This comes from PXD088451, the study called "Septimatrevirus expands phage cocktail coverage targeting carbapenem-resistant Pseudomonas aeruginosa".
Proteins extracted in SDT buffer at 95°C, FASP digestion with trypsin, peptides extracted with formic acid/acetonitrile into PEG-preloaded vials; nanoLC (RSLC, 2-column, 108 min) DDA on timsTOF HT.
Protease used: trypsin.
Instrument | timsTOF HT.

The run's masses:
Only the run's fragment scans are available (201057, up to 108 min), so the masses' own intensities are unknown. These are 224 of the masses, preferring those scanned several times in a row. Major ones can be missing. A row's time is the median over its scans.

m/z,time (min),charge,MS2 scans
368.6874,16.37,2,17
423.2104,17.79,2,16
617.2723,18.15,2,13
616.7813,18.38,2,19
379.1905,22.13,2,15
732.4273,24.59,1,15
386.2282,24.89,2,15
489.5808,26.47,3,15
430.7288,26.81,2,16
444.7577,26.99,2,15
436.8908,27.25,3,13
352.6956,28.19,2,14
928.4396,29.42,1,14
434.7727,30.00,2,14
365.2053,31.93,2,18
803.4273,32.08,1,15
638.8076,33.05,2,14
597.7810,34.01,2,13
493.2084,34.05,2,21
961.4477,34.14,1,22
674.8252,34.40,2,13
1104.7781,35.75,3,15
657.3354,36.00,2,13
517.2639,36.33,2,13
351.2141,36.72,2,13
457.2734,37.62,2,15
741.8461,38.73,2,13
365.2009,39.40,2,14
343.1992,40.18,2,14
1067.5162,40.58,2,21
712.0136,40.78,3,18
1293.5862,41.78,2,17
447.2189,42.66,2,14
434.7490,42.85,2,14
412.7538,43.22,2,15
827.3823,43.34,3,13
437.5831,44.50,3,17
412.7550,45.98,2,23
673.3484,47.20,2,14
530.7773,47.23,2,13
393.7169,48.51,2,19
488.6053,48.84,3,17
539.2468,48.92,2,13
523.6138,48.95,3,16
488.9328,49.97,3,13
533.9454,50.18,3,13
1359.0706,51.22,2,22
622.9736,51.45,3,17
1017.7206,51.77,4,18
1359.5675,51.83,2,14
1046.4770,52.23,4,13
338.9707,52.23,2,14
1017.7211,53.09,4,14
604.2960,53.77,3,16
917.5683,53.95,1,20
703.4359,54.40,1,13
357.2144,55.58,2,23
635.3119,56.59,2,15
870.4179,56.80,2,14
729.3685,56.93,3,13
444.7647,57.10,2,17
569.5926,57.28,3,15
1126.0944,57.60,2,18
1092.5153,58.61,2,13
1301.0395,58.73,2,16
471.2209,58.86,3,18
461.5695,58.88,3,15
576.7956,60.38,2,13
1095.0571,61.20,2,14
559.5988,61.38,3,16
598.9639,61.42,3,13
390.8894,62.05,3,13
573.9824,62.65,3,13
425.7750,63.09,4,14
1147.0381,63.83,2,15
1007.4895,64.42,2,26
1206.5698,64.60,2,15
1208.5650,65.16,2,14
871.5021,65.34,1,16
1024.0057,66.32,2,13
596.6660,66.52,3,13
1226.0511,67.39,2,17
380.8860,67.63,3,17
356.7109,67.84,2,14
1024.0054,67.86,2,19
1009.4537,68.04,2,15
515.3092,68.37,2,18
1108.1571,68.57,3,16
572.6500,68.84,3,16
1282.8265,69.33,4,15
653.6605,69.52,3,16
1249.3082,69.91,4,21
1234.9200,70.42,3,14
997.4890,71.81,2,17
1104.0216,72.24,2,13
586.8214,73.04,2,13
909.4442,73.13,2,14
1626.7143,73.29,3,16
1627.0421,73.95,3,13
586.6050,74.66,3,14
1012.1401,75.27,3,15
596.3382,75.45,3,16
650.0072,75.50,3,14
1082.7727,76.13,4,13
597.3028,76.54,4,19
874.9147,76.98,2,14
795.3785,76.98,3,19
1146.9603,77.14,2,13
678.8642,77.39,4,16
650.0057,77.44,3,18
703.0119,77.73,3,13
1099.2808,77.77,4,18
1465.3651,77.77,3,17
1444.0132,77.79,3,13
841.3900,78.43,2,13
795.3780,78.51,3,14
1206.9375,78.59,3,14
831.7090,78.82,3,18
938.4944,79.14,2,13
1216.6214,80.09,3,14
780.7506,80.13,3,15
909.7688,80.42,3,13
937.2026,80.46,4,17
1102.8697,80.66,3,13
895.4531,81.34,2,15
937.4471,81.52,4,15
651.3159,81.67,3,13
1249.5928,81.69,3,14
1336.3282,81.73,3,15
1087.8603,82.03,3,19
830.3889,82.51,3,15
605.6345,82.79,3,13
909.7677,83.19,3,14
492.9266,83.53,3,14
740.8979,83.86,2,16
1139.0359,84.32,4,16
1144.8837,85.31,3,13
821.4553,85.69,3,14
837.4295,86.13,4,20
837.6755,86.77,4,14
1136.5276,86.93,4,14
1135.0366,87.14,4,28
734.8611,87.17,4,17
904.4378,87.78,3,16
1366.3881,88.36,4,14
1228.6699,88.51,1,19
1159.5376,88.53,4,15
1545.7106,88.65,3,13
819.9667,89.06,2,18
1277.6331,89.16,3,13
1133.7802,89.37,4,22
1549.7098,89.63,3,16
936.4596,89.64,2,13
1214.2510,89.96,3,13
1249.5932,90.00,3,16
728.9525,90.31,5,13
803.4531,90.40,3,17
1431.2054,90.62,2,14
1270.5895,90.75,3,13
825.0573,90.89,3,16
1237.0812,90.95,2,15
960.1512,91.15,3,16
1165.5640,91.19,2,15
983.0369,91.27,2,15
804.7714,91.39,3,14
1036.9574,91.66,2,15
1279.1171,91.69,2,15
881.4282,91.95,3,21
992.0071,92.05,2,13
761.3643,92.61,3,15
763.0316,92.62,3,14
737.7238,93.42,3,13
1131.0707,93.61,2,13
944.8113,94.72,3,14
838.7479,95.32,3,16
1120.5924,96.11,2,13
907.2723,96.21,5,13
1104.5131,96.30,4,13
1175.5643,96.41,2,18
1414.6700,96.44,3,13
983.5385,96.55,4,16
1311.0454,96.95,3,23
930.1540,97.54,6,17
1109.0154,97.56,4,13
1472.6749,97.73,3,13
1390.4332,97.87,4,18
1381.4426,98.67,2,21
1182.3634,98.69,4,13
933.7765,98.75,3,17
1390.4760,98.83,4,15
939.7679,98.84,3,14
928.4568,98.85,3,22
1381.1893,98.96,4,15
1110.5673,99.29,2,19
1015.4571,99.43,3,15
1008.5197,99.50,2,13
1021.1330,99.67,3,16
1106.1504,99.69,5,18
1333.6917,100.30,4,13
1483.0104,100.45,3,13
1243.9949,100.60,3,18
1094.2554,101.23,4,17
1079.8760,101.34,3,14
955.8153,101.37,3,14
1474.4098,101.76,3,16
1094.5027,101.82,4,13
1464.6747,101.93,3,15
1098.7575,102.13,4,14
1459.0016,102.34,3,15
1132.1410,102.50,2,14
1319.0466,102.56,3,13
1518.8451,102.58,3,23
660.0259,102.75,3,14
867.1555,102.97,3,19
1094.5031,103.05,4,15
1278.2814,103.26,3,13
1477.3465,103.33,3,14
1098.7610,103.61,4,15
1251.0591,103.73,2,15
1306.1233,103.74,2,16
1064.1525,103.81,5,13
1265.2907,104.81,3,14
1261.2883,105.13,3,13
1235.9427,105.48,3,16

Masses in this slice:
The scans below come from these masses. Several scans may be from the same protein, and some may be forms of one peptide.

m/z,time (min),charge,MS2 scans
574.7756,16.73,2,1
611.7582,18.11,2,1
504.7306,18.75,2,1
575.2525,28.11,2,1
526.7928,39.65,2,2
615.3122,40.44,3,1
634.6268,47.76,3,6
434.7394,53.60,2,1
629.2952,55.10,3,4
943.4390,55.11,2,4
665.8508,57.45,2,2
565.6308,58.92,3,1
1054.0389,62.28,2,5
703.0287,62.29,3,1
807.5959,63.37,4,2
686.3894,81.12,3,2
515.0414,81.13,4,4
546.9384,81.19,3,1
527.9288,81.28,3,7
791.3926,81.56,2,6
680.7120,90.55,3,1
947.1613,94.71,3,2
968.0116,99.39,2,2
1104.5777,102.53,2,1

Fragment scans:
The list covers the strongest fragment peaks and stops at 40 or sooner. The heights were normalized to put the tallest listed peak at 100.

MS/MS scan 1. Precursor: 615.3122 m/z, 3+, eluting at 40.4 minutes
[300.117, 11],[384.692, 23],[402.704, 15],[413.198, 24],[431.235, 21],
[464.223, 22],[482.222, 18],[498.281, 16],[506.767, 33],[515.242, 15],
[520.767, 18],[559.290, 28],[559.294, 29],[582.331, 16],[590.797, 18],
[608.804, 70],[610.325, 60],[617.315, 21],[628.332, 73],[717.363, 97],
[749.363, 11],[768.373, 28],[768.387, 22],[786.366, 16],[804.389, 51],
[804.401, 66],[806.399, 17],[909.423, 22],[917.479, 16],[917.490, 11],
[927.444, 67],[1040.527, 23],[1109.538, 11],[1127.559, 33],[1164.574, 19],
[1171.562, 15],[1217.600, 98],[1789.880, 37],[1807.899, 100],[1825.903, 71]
Assigned peaks: y3 at 431.235, y4 at 559.294, y6 at 717.363, y7 at 804.401, y7^2 at 402.704, y8 at 917.479, y11^2 at 608.804, b5 at 515.242, b6 at 628.332, b9 at 927.444, b9^2 at 464.223, b10 at 1040.527, b10^2 at 520.767, b11 at 1127.559, b6-H2O at 610.325, b9-H2O at 909.423, b11-H2O at 1109.538, PSD internal at 300.117
Best match: EKGEALPSDLSTGQQQR - 90%

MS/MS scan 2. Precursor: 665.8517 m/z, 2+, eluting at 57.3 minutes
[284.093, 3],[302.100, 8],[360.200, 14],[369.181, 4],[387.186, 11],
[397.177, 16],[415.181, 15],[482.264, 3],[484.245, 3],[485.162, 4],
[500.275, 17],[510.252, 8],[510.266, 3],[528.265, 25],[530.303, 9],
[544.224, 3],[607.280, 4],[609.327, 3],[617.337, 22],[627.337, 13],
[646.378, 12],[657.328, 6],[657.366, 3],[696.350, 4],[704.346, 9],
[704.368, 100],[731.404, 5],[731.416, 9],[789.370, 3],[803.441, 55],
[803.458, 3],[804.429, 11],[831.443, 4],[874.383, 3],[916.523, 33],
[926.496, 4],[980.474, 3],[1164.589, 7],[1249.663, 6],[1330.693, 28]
Assigned peaks: y3 at 360.200, y5 at 530.303, y6 at 617.337, y7 at 704.368, y8 at 803.441, y9 at 916.523, b3 at 302.100, b4 at 415.181, b5 at 528.265, b6 at 627.337, b3-H2O at 284.093, b4-H2O at 397.177, b5-H2O at 510.252, b6-H2O at 609.327, b7-H2O at 696.350, a4 at 387.186, a5 at 500.275, precursor at 1330.693
Best match: EGDLLVSSGLGQR - 99%

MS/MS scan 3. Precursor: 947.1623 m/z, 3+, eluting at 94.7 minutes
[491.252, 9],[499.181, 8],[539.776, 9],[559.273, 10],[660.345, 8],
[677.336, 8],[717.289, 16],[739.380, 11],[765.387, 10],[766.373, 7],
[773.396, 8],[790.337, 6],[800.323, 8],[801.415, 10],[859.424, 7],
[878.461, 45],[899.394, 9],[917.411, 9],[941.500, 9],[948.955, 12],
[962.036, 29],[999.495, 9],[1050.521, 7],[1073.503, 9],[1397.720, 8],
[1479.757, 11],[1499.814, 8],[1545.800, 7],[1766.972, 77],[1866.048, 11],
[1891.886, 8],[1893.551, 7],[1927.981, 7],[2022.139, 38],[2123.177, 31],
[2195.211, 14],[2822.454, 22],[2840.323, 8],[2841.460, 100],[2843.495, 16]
Assigned peaks: y13 at 1499.814, y16 at 1766.972, y17 at 1866.048, y18^2 at 962.036, y19 at 2022.139, y20 at 2123.177, b4 at 499.181, b6 at 717.289, b8 at 917.411, b10 at 1073.503, b7-H2O at 800.323, b8-H2O at 899.394
Best match: YGYDFATVGVPGLTFNTIYLSGDKIK - 90%

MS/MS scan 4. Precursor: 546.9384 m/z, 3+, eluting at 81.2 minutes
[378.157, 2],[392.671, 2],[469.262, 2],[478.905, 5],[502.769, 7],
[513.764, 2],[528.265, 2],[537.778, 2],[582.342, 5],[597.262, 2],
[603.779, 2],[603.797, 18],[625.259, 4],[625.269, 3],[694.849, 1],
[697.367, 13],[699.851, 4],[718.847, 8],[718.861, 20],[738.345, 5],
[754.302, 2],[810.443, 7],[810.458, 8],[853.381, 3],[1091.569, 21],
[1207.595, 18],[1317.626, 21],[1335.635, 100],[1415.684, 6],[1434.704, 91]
Assigned peaks: y3 at 469.262, y4 at 582.342, y5 at 697.367, y6 at 810.458, y7^2 at 502.769, y8 at 1091.569, y9^2 at 603.797, y10 at 1335.635, y11 at 1434.704, y11^3 at 478.905, b11 at 1317.626, y8-NH3^2 at 537.778
Best match: GFVEDSH[+57.0215]LDLFFR - 90%

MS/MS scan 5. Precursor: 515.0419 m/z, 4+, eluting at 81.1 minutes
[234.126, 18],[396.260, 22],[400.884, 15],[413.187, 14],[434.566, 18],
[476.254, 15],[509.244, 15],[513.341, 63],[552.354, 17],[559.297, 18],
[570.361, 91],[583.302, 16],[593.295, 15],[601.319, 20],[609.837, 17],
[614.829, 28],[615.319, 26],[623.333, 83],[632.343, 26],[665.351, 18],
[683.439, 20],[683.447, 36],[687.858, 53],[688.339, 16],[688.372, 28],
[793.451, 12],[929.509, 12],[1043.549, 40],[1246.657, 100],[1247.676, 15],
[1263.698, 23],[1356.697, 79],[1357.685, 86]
Assigned peaks: y5 at 513.341, y6 at 570.361, y7 at 683.447, b3 at 413.187, b5 at 583.302, b10 at 1246.657, b11^2 at 687.858, b4-NH3 at 509.244, b8-NH3 at 929.509, b9-NH3 at 1043.549, b10-H2O^2 at 614.829, b10-NH3^2 at 615.319, b11-H2O at 1356.697, b11-NH3 at 1357.685
Best match: QHFLGLIHNWQIGPGVLK - 90%

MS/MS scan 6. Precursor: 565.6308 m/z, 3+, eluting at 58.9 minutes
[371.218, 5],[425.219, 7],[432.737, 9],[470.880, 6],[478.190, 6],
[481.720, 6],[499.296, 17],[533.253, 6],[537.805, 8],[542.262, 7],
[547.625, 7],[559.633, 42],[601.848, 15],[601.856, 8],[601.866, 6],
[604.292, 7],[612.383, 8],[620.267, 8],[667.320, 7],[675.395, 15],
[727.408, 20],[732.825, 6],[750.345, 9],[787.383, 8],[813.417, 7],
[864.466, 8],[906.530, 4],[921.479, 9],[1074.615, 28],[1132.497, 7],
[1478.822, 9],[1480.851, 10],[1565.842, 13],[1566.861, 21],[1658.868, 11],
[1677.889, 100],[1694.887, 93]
Assigned peaks: y4 at 499.296, y5 at 612.383, y6 at 727.408, y7 at 864.466, y7^2 at 432.737, y9 at 1074.615, y9^2 at 537.805, y10^2 at 601.856, y11^2 at 675.395, y12 at 1478.822, y13 at 1565.842, b9^2 at 542.262, b7-H2O at 813.417, b9-H2O^2 at 533.253, precursor-H2O^3 at 559.633, precursor at 1694.887
Best match: ESEFKPLHDINPLR - 90%

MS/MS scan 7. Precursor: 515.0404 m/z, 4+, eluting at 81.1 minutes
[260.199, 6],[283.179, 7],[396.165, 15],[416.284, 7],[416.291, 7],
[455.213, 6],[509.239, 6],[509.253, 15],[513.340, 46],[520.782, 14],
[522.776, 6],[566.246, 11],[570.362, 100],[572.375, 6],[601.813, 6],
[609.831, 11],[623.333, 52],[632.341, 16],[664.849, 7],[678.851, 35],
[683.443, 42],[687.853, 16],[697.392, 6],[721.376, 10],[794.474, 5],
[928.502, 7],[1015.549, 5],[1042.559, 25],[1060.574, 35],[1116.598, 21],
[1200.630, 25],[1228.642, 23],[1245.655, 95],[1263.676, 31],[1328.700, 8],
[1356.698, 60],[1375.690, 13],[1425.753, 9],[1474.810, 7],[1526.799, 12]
The same precursor as scan 5 and at about the same time. Recurring here: that scan's b11^2, y5, y6 and y7.
Assigned peaks: y2 at 260.199, y4 at 416.284, y5 at 513.340, y6 at 570.362, y7 at 683.443, b9 at 1060.574, b11^2 at 687.853, y8-NH3 at 794.474, b3-NH3 at 396.165, b4-NH3 at 509.253, b8-H2O at 928.502, b9-H2O at 1042.559, b10-H2O at 1228.642, b11-H2O at 1356.698, b11-H2O^2 at 678.851, b13-H2O at 1526.799, HNWQ internal at 566.246
Best match: QHFLGLIHNWQIGPGVLK - 90%

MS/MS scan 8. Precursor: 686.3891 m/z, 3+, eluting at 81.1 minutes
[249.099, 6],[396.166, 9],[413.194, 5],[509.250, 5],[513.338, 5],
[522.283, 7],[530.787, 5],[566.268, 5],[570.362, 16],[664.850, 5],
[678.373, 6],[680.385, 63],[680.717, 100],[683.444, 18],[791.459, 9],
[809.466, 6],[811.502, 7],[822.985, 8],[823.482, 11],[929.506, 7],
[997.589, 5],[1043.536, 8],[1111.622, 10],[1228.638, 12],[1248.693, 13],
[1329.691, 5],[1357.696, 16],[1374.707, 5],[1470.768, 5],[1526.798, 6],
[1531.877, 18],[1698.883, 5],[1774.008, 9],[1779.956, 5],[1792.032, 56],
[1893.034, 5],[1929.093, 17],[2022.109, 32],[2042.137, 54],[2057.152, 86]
Same neutral mass as scan 5, in a different charge state and at about the same time. The peaks in common include that scan's b3, y5, y6 and y7.
Assigned peaks: y5 at 513.338, y6 at 570.362, y7 at 683.444, y8 at 811.502, y9 at 997.589, y10 at 1111.622, y11 at 1248.693, y14 at 1531.877, y15^2 at 822.985, y16 at 1792.032, y17 at 1929.093, b3 at 413.194, b7 at 809.466, b9^2 at 530.787, b11 at 1374.707, b15 at 1698.883, b2-NH3 at 249.099, b3-NH3 at 396.166, b4-NH3 at 509.250, b5-NH3 at 566.268, b6-H2O at 678.373, b7-H2O at 791.459, b8-NH3 at 929.506, b9-NH3 at 1043.536, b9-NH3^2 at 522.283, b10-H2O at 1228.638, b11-NH3 at 1357.696, b12-NH3 at 1470.768, b13-H2O at 1526.798, b16-H2O at 1779.956, b17-H2O at 1893.034, precursor-H2O^3 at 680.385, precursor-NH3^3 at 680.717, precursor at 2057.152, y15^2 13C at 823.482
Best match: QHFLGLIHNWQIGPGVLK - 99%

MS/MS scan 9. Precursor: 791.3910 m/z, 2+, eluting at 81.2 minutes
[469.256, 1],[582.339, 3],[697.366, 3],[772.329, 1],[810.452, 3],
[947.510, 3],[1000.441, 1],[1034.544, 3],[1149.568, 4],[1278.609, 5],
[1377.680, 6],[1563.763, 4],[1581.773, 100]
Against scan 4, the neutral mass is about 57.03 Da lighter. The peaks in common include that scan's y3, y4, y5 and y6. Shifted by that mass: scan 4's y8 to 1034.544, y10 to 1278.609, y11 to 1377.680.
Assigned peaks: y3 at 469.256, y4 at 582.339, y5 at 697.366, y6 at 810.452, y7 at 947.510, y8 at 1034.544, y9 at 1149.568, y10 at 1278.609, y11 at 1377.680, b7 at 772.329, b9 at 1000.441, precursor at 1581.773
Best match: GFVEDSHLDLFFR - 99%

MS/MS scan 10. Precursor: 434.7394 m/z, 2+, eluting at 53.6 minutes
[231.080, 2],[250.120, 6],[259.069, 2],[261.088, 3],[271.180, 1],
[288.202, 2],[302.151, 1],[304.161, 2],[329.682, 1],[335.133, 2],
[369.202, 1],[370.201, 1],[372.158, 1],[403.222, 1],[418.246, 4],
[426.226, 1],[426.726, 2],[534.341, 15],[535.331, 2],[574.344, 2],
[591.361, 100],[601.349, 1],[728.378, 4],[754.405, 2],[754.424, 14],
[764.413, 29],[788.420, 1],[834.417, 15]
Assigned peaks: y2 at 288.202, y4 at 534.341, y5 at 591.361, y6 at 754.424, b3 at 335.133, y2-NH3 at 271.180, y3-NH3 at 418.246, y5-NH3 at 574.344, y6-NH3^2 at 369.202, b2-NH3 at 261.088, a2 at 250.120, precursor-NH3^2 at 426.226
Best match: NYGVFIR - 98%

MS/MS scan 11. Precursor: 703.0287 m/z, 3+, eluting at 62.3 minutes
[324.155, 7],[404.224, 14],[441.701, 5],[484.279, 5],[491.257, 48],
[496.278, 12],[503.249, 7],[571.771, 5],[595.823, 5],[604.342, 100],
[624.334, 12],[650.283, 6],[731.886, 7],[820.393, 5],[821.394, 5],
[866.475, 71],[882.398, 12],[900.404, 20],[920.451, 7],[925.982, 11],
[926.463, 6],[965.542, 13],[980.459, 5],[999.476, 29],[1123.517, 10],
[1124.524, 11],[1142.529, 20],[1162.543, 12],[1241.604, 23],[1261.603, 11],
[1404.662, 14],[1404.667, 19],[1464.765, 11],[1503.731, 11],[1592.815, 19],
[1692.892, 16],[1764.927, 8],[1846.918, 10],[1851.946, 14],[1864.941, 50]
Assigned peaks: y3 at 404.224, y4 at 491.257, y5 at 604.342, y7 at 866.475, y8 at 965.542, y17 at 1864.941, b5 at 496.278, b6 at 624.334, b9 at 926.463, b11 at 1142.529, b12 at 1241.604, b13 at 1404.662, b14 at 1503.731, y17-H2O at 1846.918, b11-H2O at 1124.524
Best match: IEPGVQSNTSEVYVLSQTR - 99%
Further peaks fit a co-eluting peptide: DVVGLVVAM[+15.9949]PDGSK (2+, m/z 701.87): b5 at 484.279, y5 at 503.249, y6 at 650.283, y8 at 820.393

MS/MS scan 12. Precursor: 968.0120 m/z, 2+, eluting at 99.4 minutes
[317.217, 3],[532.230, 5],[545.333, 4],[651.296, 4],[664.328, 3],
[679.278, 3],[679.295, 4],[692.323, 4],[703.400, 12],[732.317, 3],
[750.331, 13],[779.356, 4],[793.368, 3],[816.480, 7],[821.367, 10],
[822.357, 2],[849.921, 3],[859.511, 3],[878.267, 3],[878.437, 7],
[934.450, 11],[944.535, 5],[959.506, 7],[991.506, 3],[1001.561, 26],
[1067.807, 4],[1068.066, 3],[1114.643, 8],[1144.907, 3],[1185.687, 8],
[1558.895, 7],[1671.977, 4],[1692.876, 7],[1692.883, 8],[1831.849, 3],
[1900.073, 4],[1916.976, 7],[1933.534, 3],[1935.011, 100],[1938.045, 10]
Assigned peaks: y3 at 317.217, y5 at 545.333, y7 at 703.400, y8 at 816.480, y9 at 944.535, y10 at 1001.561, y11 at 1114.643, y12 at 1185.687, y17 at 1692.883, b5 at 532.230, b6 at 679.295, b7 at 750.331, b8 at 821.367, b9 at 934.450, b7-H2O at 732.317, a6 at 651.296, a8 at 793.368, precursor-NH3^2 at 959.506, precursor at 1935.011
Best match: LESSDFAALGQLSADLLGK - 99%

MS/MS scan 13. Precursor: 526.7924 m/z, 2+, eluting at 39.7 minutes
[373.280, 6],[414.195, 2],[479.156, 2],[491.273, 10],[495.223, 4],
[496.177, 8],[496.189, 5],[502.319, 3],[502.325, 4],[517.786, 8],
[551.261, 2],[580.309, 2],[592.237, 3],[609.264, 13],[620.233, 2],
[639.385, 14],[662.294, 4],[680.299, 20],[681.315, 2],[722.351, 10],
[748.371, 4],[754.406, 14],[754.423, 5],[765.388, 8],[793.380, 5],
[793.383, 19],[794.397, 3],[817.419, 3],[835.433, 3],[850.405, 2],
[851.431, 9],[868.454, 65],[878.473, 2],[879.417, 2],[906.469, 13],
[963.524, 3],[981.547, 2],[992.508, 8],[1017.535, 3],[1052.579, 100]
Assigned peaks: y3 at 373.280, y4 at 502.325, y5 at 639.385, y6 at 754.406, y7 at 868.454, y8 at 981.547, y8^2 at 491.273, b4 at 414.195, b5 at 551.261, b6 at 680.299, b7 at 793.383, b8 at 906.469, y7-NH3 at 851.431, y8-H2O at 963.524, b6-H2O at 662.294, a7 at 765.388, a8 at 878.473, precursor-H2O^2 at 517.786, precursor at 1052.579, DHEL internal at 495.223, NDHE internal at 496.177
Best match: ALNDHELIK - 99%

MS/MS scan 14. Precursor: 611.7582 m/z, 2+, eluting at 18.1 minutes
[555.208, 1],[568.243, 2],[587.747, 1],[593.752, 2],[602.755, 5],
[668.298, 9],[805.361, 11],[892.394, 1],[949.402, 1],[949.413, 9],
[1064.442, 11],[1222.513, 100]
Assigned peaks: y6 at 668.298, y7 at 805.361, y8 at 892.394, y9 at 949.413, y10 at 1064.442, y11^2 at 568.243, precursor-H2O^2 at 602.755, precursor at 1222.513
Best match: SADGSHGSEGYR - 99%

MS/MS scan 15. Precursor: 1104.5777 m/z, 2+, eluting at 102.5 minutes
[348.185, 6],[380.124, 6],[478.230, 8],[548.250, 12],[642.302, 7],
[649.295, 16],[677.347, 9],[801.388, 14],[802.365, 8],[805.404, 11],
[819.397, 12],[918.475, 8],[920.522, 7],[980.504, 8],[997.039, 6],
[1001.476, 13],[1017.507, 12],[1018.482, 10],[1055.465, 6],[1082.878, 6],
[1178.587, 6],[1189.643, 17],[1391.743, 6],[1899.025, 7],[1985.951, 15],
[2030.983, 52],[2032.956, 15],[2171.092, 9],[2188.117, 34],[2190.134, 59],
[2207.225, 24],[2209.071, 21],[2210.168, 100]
Assigned peaks: y3 at 348.185, y6 at 677.347, y7 at 805.404, y8 at 918.475, y11 at 1189.643, y19^2 at 997.039, b5 at 548.250, b6 at 649.295, b8 at 819.397, b8-H2O at 801.388, b8-NH3 at 802.365
Best match: TNFANTGLSIGTLLQSLESNK - 90%

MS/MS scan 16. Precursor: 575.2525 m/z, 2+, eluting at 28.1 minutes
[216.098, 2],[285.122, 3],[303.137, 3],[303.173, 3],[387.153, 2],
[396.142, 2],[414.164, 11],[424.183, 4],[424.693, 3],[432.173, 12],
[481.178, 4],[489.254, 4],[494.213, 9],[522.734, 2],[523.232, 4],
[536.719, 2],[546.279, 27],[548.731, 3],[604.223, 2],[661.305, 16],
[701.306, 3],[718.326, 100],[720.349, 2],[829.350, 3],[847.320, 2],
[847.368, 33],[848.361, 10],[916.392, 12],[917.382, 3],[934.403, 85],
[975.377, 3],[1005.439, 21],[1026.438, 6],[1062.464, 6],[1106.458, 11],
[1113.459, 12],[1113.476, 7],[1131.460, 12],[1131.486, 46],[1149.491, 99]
Assigned peaks: y2 at 303.173, y3 at 489.254, y4 at 546.279, y5 at 661.305, y6 at 718.326, y7 at 847.368, y7^2 at 424.183, y8 at 934.403, y9 at 1005.439, y10 at 1062.464, b3 at 216.098, b5 at 432.173, b7 at 604.223, b9 at 847.320, b10 at 975.377, y6-NH3 at 701.306, y7-H2O at 829.350, y8-H2O at 916.392, y8-NH3 at 917.382, y9-H2O^2 at 494.213, y10-H2O^2 at 522.734, b4-H2O at 285.122, b5-H2O at 414.164, precursor at 1149.491
Best match: SGASEGDGWQR - 99%

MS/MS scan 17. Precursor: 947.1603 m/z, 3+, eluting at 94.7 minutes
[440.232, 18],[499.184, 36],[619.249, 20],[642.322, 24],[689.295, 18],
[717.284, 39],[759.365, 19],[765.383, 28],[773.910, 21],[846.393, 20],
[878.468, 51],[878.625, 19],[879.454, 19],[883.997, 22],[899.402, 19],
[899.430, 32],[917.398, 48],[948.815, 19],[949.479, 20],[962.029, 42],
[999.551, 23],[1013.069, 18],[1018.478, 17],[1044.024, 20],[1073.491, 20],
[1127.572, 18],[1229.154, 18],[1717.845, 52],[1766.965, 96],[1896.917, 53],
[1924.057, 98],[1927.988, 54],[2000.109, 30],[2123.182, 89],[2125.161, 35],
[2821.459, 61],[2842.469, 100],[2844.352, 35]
Same precursor as scan 3 and at about the same time. Shared peaks include scan 3's b4, b6, b8, b10, y16, y18^2 and y20.
Assigned peaks: y16 at 1766.965, y16^2 at 883.997, y18^2 at 962.029, y20 at 2123.182, b4 at 499.184, b6 at 717.284, b8 at 917.398, b10 at 1073.491, b8-H2O at 899.402, a6 at 689.295
Best match: YGYDFATVGVPGLTFNTIYLSGDKIK - 60%

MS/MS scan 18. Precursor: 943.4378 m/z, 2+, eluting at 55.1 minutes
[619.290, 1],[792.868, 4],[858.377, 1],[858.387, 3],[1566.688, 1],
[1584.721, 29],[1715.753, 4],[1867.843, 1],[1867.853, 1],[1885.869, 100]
Assigned peaks: y14 at 1584.721, y14^2 at 792.868, y15 at 1715.753, y15^2 at 858.387, b6 at 619.290, y14-H2O at 1566.688, precursor at 1885.869
Best match: GLMPGYQSADEFADKEK - 60%

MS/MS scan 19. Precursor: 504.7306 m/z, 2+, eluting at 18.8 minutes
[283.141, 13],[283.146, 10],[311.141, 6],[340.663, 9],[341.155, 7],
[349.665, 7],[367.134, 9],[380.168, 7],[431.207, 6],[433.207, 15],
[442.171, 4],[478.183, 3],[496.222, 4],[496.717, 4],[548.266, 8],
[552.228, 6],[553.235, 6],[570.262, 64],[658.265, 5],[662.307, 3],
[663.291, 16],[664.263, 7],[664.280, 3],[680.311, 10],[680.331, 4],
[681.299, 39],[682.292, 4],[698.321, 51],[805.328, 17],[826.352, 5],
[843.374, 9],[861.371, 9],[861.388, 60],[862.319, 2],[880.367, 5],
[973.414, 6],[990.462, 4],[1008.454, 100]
Assigned peaks: y4 at 433.207, y5 at 570.262, y6 at 698.321, y6^2 at 349.665, y7 at 861.388, b2 at 311.141, b6 at 805.328, y5-NH3 at 553.235, y6-H2O at 680.311, y6-NH3 at 681.299, y6-H2O^2 at 340.663, y6-NH3^2 at 341.155, y7-H2O at 843.374, a2 at 283.146, precursor-NH3^2 at 496.222, precursor at 1008.454, HND internal at 367.134, QHN internal at 380.168
Best match: FYQHNDGK - 99%

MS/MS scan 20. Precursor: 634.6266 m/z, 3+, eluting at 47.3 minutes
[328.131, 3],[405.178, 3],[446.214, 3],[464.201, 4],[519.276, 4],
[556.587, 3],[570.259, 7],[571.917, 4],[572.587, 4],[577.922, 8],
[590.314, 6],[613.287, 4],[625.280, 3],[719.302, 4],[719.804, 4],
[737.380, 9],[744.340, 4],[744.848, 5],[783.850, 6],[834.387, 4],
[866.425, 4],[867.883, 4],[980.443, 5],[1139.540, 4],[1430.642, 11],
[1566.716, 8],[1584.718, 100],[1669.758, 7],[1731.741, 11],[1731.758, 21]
Assigned peaks: y4 at 519.276, y5 at 590.314, y6 at 737.380, y7 at 866.425, y10^2 at 570.259, y12 at 1430.642, y13^2 at 744.340, y14 at 1584.718, y15 at 1731.758, y15^3 at 577.922, y11-H2O^2 at 625.280, y14-H2O at 1566.716, y14-H2O^2 at 783.850, precursor-CH4SO^3 at 613.287, y13^2 13C at 744.848
Best match: GLM[+15.9949]PGYQSADEFADKEK - 99%

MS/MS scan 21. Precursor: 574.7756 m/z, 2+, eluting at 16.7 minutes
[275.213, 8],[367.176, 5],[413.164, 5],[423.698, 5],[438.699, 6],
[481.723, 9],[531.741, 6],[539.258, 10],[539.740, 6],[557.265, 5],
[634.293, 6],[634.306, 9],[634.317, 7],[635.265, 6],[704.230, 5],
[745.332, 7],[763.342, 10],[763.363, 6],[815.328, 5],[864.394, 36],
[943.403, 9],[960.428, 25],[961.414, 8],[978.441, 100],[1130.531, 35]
Assigned peaks: y5 at 634.306, y6 at 763.342, y7 at 864.394, y8 at 978.441, y9^2 at 539.258, y6-H2O at 745.332, y7-H2O^2 at 423.698, y8-H2O at 960.428, y8-NH3 at 961.414
Best match: AVNTEEDDKK - 98%

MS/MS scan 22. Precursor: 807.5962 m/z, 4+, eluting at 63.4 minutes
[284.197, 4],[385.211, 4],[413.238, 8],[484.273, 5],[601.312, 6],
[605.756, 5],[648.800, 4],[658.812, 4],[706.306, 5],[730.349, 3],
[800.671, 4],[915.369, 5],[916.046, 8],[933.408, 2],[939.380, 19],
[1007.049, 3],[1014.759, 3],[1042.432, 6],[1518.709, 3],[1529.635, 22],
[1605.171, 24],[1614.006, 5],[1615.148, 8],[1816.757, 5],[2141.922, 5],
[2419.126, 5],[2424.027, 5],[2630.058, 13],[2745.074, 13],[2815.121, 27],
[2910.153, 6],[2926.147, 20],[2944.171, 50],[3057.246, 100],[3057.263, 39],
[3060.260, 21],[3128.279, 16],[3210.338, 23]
Assigned peaks: y10^2 at 601.312, y11^2 at 658.812, y13 at 1518.709, y15 at 1816.757, y22 at 2630.058, y23^3 at 915.369, y24 at 2815.121, y25 at 2944.171, y26 at 3057.246, y27 at 3128.279, b3 at 284.197, b4 at 413.238, b5 at 484.273, b12^2 at 648.800, b13^2 at 706.306, b25 at 2910.153, y25-H2O at 2926.147, b24-H2O at 2745.074, ALEA internal at 385.211
Best match: VALEANSTEDEHDC[+47.9847]FSDDTHHTLFFNGK - 40%

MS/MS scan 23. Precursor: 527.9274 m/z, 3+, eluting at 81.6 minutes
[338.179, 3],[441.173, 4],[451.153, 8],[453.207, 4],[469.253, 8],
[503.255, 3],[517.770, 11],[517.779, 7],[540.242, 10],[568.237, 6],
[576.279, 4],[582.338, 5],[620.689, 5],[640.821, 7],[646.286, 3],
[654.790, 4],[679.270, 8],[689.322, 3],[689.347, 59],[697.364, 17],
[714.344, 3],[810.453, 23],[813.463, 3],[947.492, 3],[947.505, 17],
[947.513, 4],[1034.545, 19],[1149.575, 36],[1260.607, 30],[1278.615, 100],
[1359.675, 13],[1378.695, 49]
The same neutral mass as scan 9, in a different charge state and at about the same time. Recurring here: that scan's y3, y4, y5, y6, y7, y8, y9 and y10.
Assigned peaks: y3 at 469.253, y4 at 582.338, y5 at 697.364, y6 at 810.453, y7 at 947.513, y8 at 1034.545, y8^2 at 517.770, y9 at 1149.575, y10 at 1278.615, y11^2 at 689.347, b11 at 1260.607, y11-H2O at 1359.675
Best match: GFVEDSHLDLFFR - 99%

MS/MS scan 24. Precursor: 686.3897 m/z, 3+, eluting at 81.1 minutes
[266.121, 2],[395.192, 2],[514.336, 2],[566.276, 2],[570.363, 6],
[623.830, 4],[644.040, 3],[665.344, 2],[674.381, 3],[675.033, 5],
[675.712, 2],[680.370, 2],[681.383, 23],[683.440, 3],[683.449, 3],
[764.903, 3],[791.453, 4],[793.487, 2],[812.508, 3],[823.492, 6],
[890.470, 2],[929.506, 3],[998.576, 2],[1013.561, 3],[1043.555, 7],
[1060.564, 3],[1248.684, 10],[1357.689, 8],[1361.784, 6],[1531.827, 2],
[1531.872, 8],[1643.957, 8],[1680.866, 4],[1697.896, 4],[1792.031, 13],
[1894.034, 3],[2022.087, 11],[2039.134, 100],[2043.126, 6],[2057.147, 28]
The same precursor as scan 8 and at about the same time. Recurring here: scan 8's y6, y7, y11, y14 and y16.
Assigned peaks: y6 at 570.363, y7 at 683.449, y11 at 1248.684, y12 at 1361.784, y12^2 at 681.383, y14 at 1531.872, y16 at 1792.031, b2 at 266.121, b9 at 1060.564, b10^2 at 623.830, b5-NH3 at 566.276, b7-H2O at 791.453, b8-NH3 at 929.506, b9-NH3 at 1043.555, b11-NH3 at 1357.689, b15-H2O at 1680.866, b16-H2O^2 at 890.470, b17-NH3 at 1894.034, precursor-H2O^3 at 680.370, precursor at 2057.147
Best match: QHFLGLIHNWQIGPGVLK - 90%

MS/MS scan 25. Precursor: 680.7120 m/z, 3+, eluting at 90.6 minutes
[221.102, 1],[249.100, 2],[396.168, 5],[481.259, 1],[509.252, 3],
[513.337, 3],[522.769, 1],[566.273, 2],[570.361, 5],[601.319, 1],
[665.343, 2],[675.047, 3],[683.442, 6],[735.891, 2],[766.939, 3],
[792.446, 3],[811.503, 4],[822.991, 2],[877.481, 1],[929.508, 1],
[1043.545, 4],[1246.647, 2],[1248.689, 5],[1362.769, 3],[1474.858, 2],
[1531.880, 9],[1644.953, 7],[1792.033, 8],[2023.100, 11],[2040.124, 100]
Against scan 7, the neutral mass is about 17.02 Da lighter. Recurring here: that scan's y5, y6 and y7. Shifted by that mass: that scan's b9 to 1043.545.
Assigned peaks: y5 at 513.337, y6 at 570.361, y7 at 683.442, y8 at 811.503, y11 at 1248.689, y13 at 1474.858, y14 at 1531.880, y15 at 1644.953, y15^2 at 822.991, y16 at 1792.033, b2 at 249.100, b3 at 396.168, b4 at 509.252, b5 at 566.273, b7 at 792.446, b8 at 929.508, b9 at 1043.545, b12^2 at 735.891, a2 at 221.102, a4 at 481.259, precursor-NH3^3 at 675.047, precursor at 2040.124
Best match: [-17.0265]-QHFLGLIHNWQIGPGVLK - 99%

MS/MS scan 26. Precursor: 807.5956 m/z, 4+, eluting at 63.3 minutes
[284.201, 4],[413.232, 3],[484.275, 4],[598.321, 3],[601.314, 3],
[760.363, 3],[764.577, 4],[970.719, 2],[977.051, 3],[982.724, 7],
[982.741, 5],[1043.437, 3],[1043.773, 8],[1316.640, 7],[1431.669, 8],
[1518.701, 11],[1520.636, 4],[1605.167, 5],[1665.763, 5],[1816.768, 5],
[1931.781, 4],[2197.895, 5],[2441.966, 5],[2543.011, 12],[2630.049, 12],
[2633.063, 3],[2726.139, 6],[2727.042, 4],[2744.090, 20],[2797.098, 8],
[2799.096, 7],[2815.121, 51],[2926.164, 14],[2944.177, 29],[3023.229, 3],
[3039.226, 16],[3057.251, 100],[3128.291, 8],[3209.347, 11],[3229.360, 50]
Assigned peaks: y10^2 at 601.314, y11 at 1316.640, y12 at 1431.669, y13 at 1518.701, y14 at 1665.763, y15 at 1816.768, y16 at 1931.781, y18 at 2197.895, y20 at 2441.966, y21 at 2543.011, y22 at 2630.049, y23 at 2744.090, y24 at 2815.121, y25 at 2944.177, y26 at 3057.251, y27 at 3128.291, y27^3 at 1043.437, b3 at 284.201, b5 at 484.275, b6 at 598.321, y23-NH3 at 2727.042, y24-H2O at 2797.098, y25-H2O at 2926.164, y26-H2O at 3039.226, y27^3 13C at 1043.773
Best match: VALEANSTEDEHDC[+47.9847]FSDDTHHTLFFNGK - 90%

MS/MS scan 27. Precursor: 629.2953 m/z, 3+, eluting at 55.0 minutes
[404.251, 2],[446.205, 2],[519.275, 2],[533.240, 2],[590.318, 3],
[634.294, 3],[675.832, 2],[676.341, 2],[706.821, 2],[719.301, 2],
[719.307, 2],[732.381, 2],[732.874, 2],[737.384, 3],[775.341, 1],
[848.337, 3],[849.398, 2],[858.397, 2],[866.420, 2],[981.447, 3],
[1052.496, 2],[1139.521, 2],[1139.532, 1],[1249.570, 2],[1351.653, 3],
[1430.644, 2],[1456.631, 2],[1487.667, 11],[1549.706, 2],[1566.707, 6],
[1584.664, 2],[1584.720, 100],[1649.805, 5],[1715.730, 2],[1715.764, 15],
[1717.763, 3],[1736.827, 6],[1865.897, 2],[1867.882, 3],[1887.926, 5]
Compared with scan 20, this peptide measures about 15.99 Da lighter. The peaks in common include scan 20's y4, y5, y6, y7, y12 and y14. Moved by the same mass: scan 20's y15 to 1715.764.
Assigned peaks: y3 at 404.251, y4 at 519.275, y5 at 590.318, y6 at 737.384, y7 at 866.420, y8 at 981.447, y9 at 1052.496, y10 at 1139.521, y11^2 at 634.294, y12 at 1430.644, y13 at 1487.667, y14 at 1584.720, y15 at 1715.764, y7-NH3 at 849.398, y11-H2O at 1249.570, y12-H2O^2 at 706.821, y14-H2O at 1566.707, PGYQ internal at 446.205, PGYQS internal at 533.240
Best match: GLMPGYQSADEFADKEK - 99%

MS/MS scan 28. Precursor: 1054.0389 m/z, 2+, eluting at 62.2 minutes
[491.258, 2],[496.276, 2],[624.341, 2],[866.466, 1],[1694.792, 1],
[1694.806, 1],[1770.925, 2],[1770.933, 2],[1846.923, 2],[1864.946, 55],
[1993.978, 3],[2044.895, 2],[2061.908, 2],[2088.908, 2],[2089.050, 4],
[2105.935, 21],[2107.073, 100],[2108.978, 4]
The same neutral mass as scan 11, at another charge and at about the same time. Shared peaks include scan 11's b5, b6, y4, y7 and y17.
Assigned peaks: y4 at 491.258, y7 at 866.466, y17 at 1864.946, y18 at 1993.978, b5 at 496.276, b6 at 624.341, y17-H2O at 1846.923, precursor at 2107.073
Best match: IEPGVQSNTSEVYVLSQTR - 90%

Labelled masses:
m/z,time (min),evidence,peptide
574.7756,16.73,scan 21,AVNTEEDDKK
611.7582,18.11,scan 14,SADGSHGSEGYR
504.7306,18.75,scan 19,FYQHNDGK
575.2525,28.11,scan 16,SGASEGDGWQR
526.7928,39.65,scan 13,ALNDHELIK
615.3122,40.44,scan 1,EKGEALPSDLSTGQQQR
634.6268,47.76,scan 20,GLM[+15.9949]PGYQSADEFADKEK
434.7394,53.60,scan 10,NYGVFIR
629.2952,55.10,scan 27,GLMPGYQSADEFADKEK
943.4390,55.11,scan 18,GLMPGYQSADEFADKEK (uncertain)
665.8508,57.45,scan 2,EGDLLVSSGLGQR
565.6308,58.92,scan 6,ESEFKPLHDINPLR
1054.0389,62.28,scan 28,IEPGVQSNTSEVYVLSQTR
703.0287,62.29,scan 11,IEPGVQSNTSEVYVLSQTR
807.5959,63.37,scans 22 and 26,VALEANSTEDEHDC[+47.9847]FSDDTHHTLFFNGK
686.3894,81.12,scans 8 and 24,QHFLGLIHNWQIGPGVLK
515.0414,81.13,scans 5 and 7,QHFLGLIHNWQIGPGVLK
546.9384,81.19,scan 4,GFVEDSH[+57.0215]LDLFFR
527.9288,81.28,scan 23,GFVEDSHLDLFFR
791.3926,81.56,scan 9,GFVEDSHLDLFFR
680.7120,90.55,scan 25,[-17.0265]-QHFLGLIHNWQIGPGVLK
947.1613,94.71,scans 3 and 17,YGYDFATVGVPGLTFNTIYLSGDKIK
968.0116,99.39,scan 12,LESSDFAALGQLSADLLGK
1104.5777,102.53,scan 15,TNFANTGLSIGTLLQSLESNK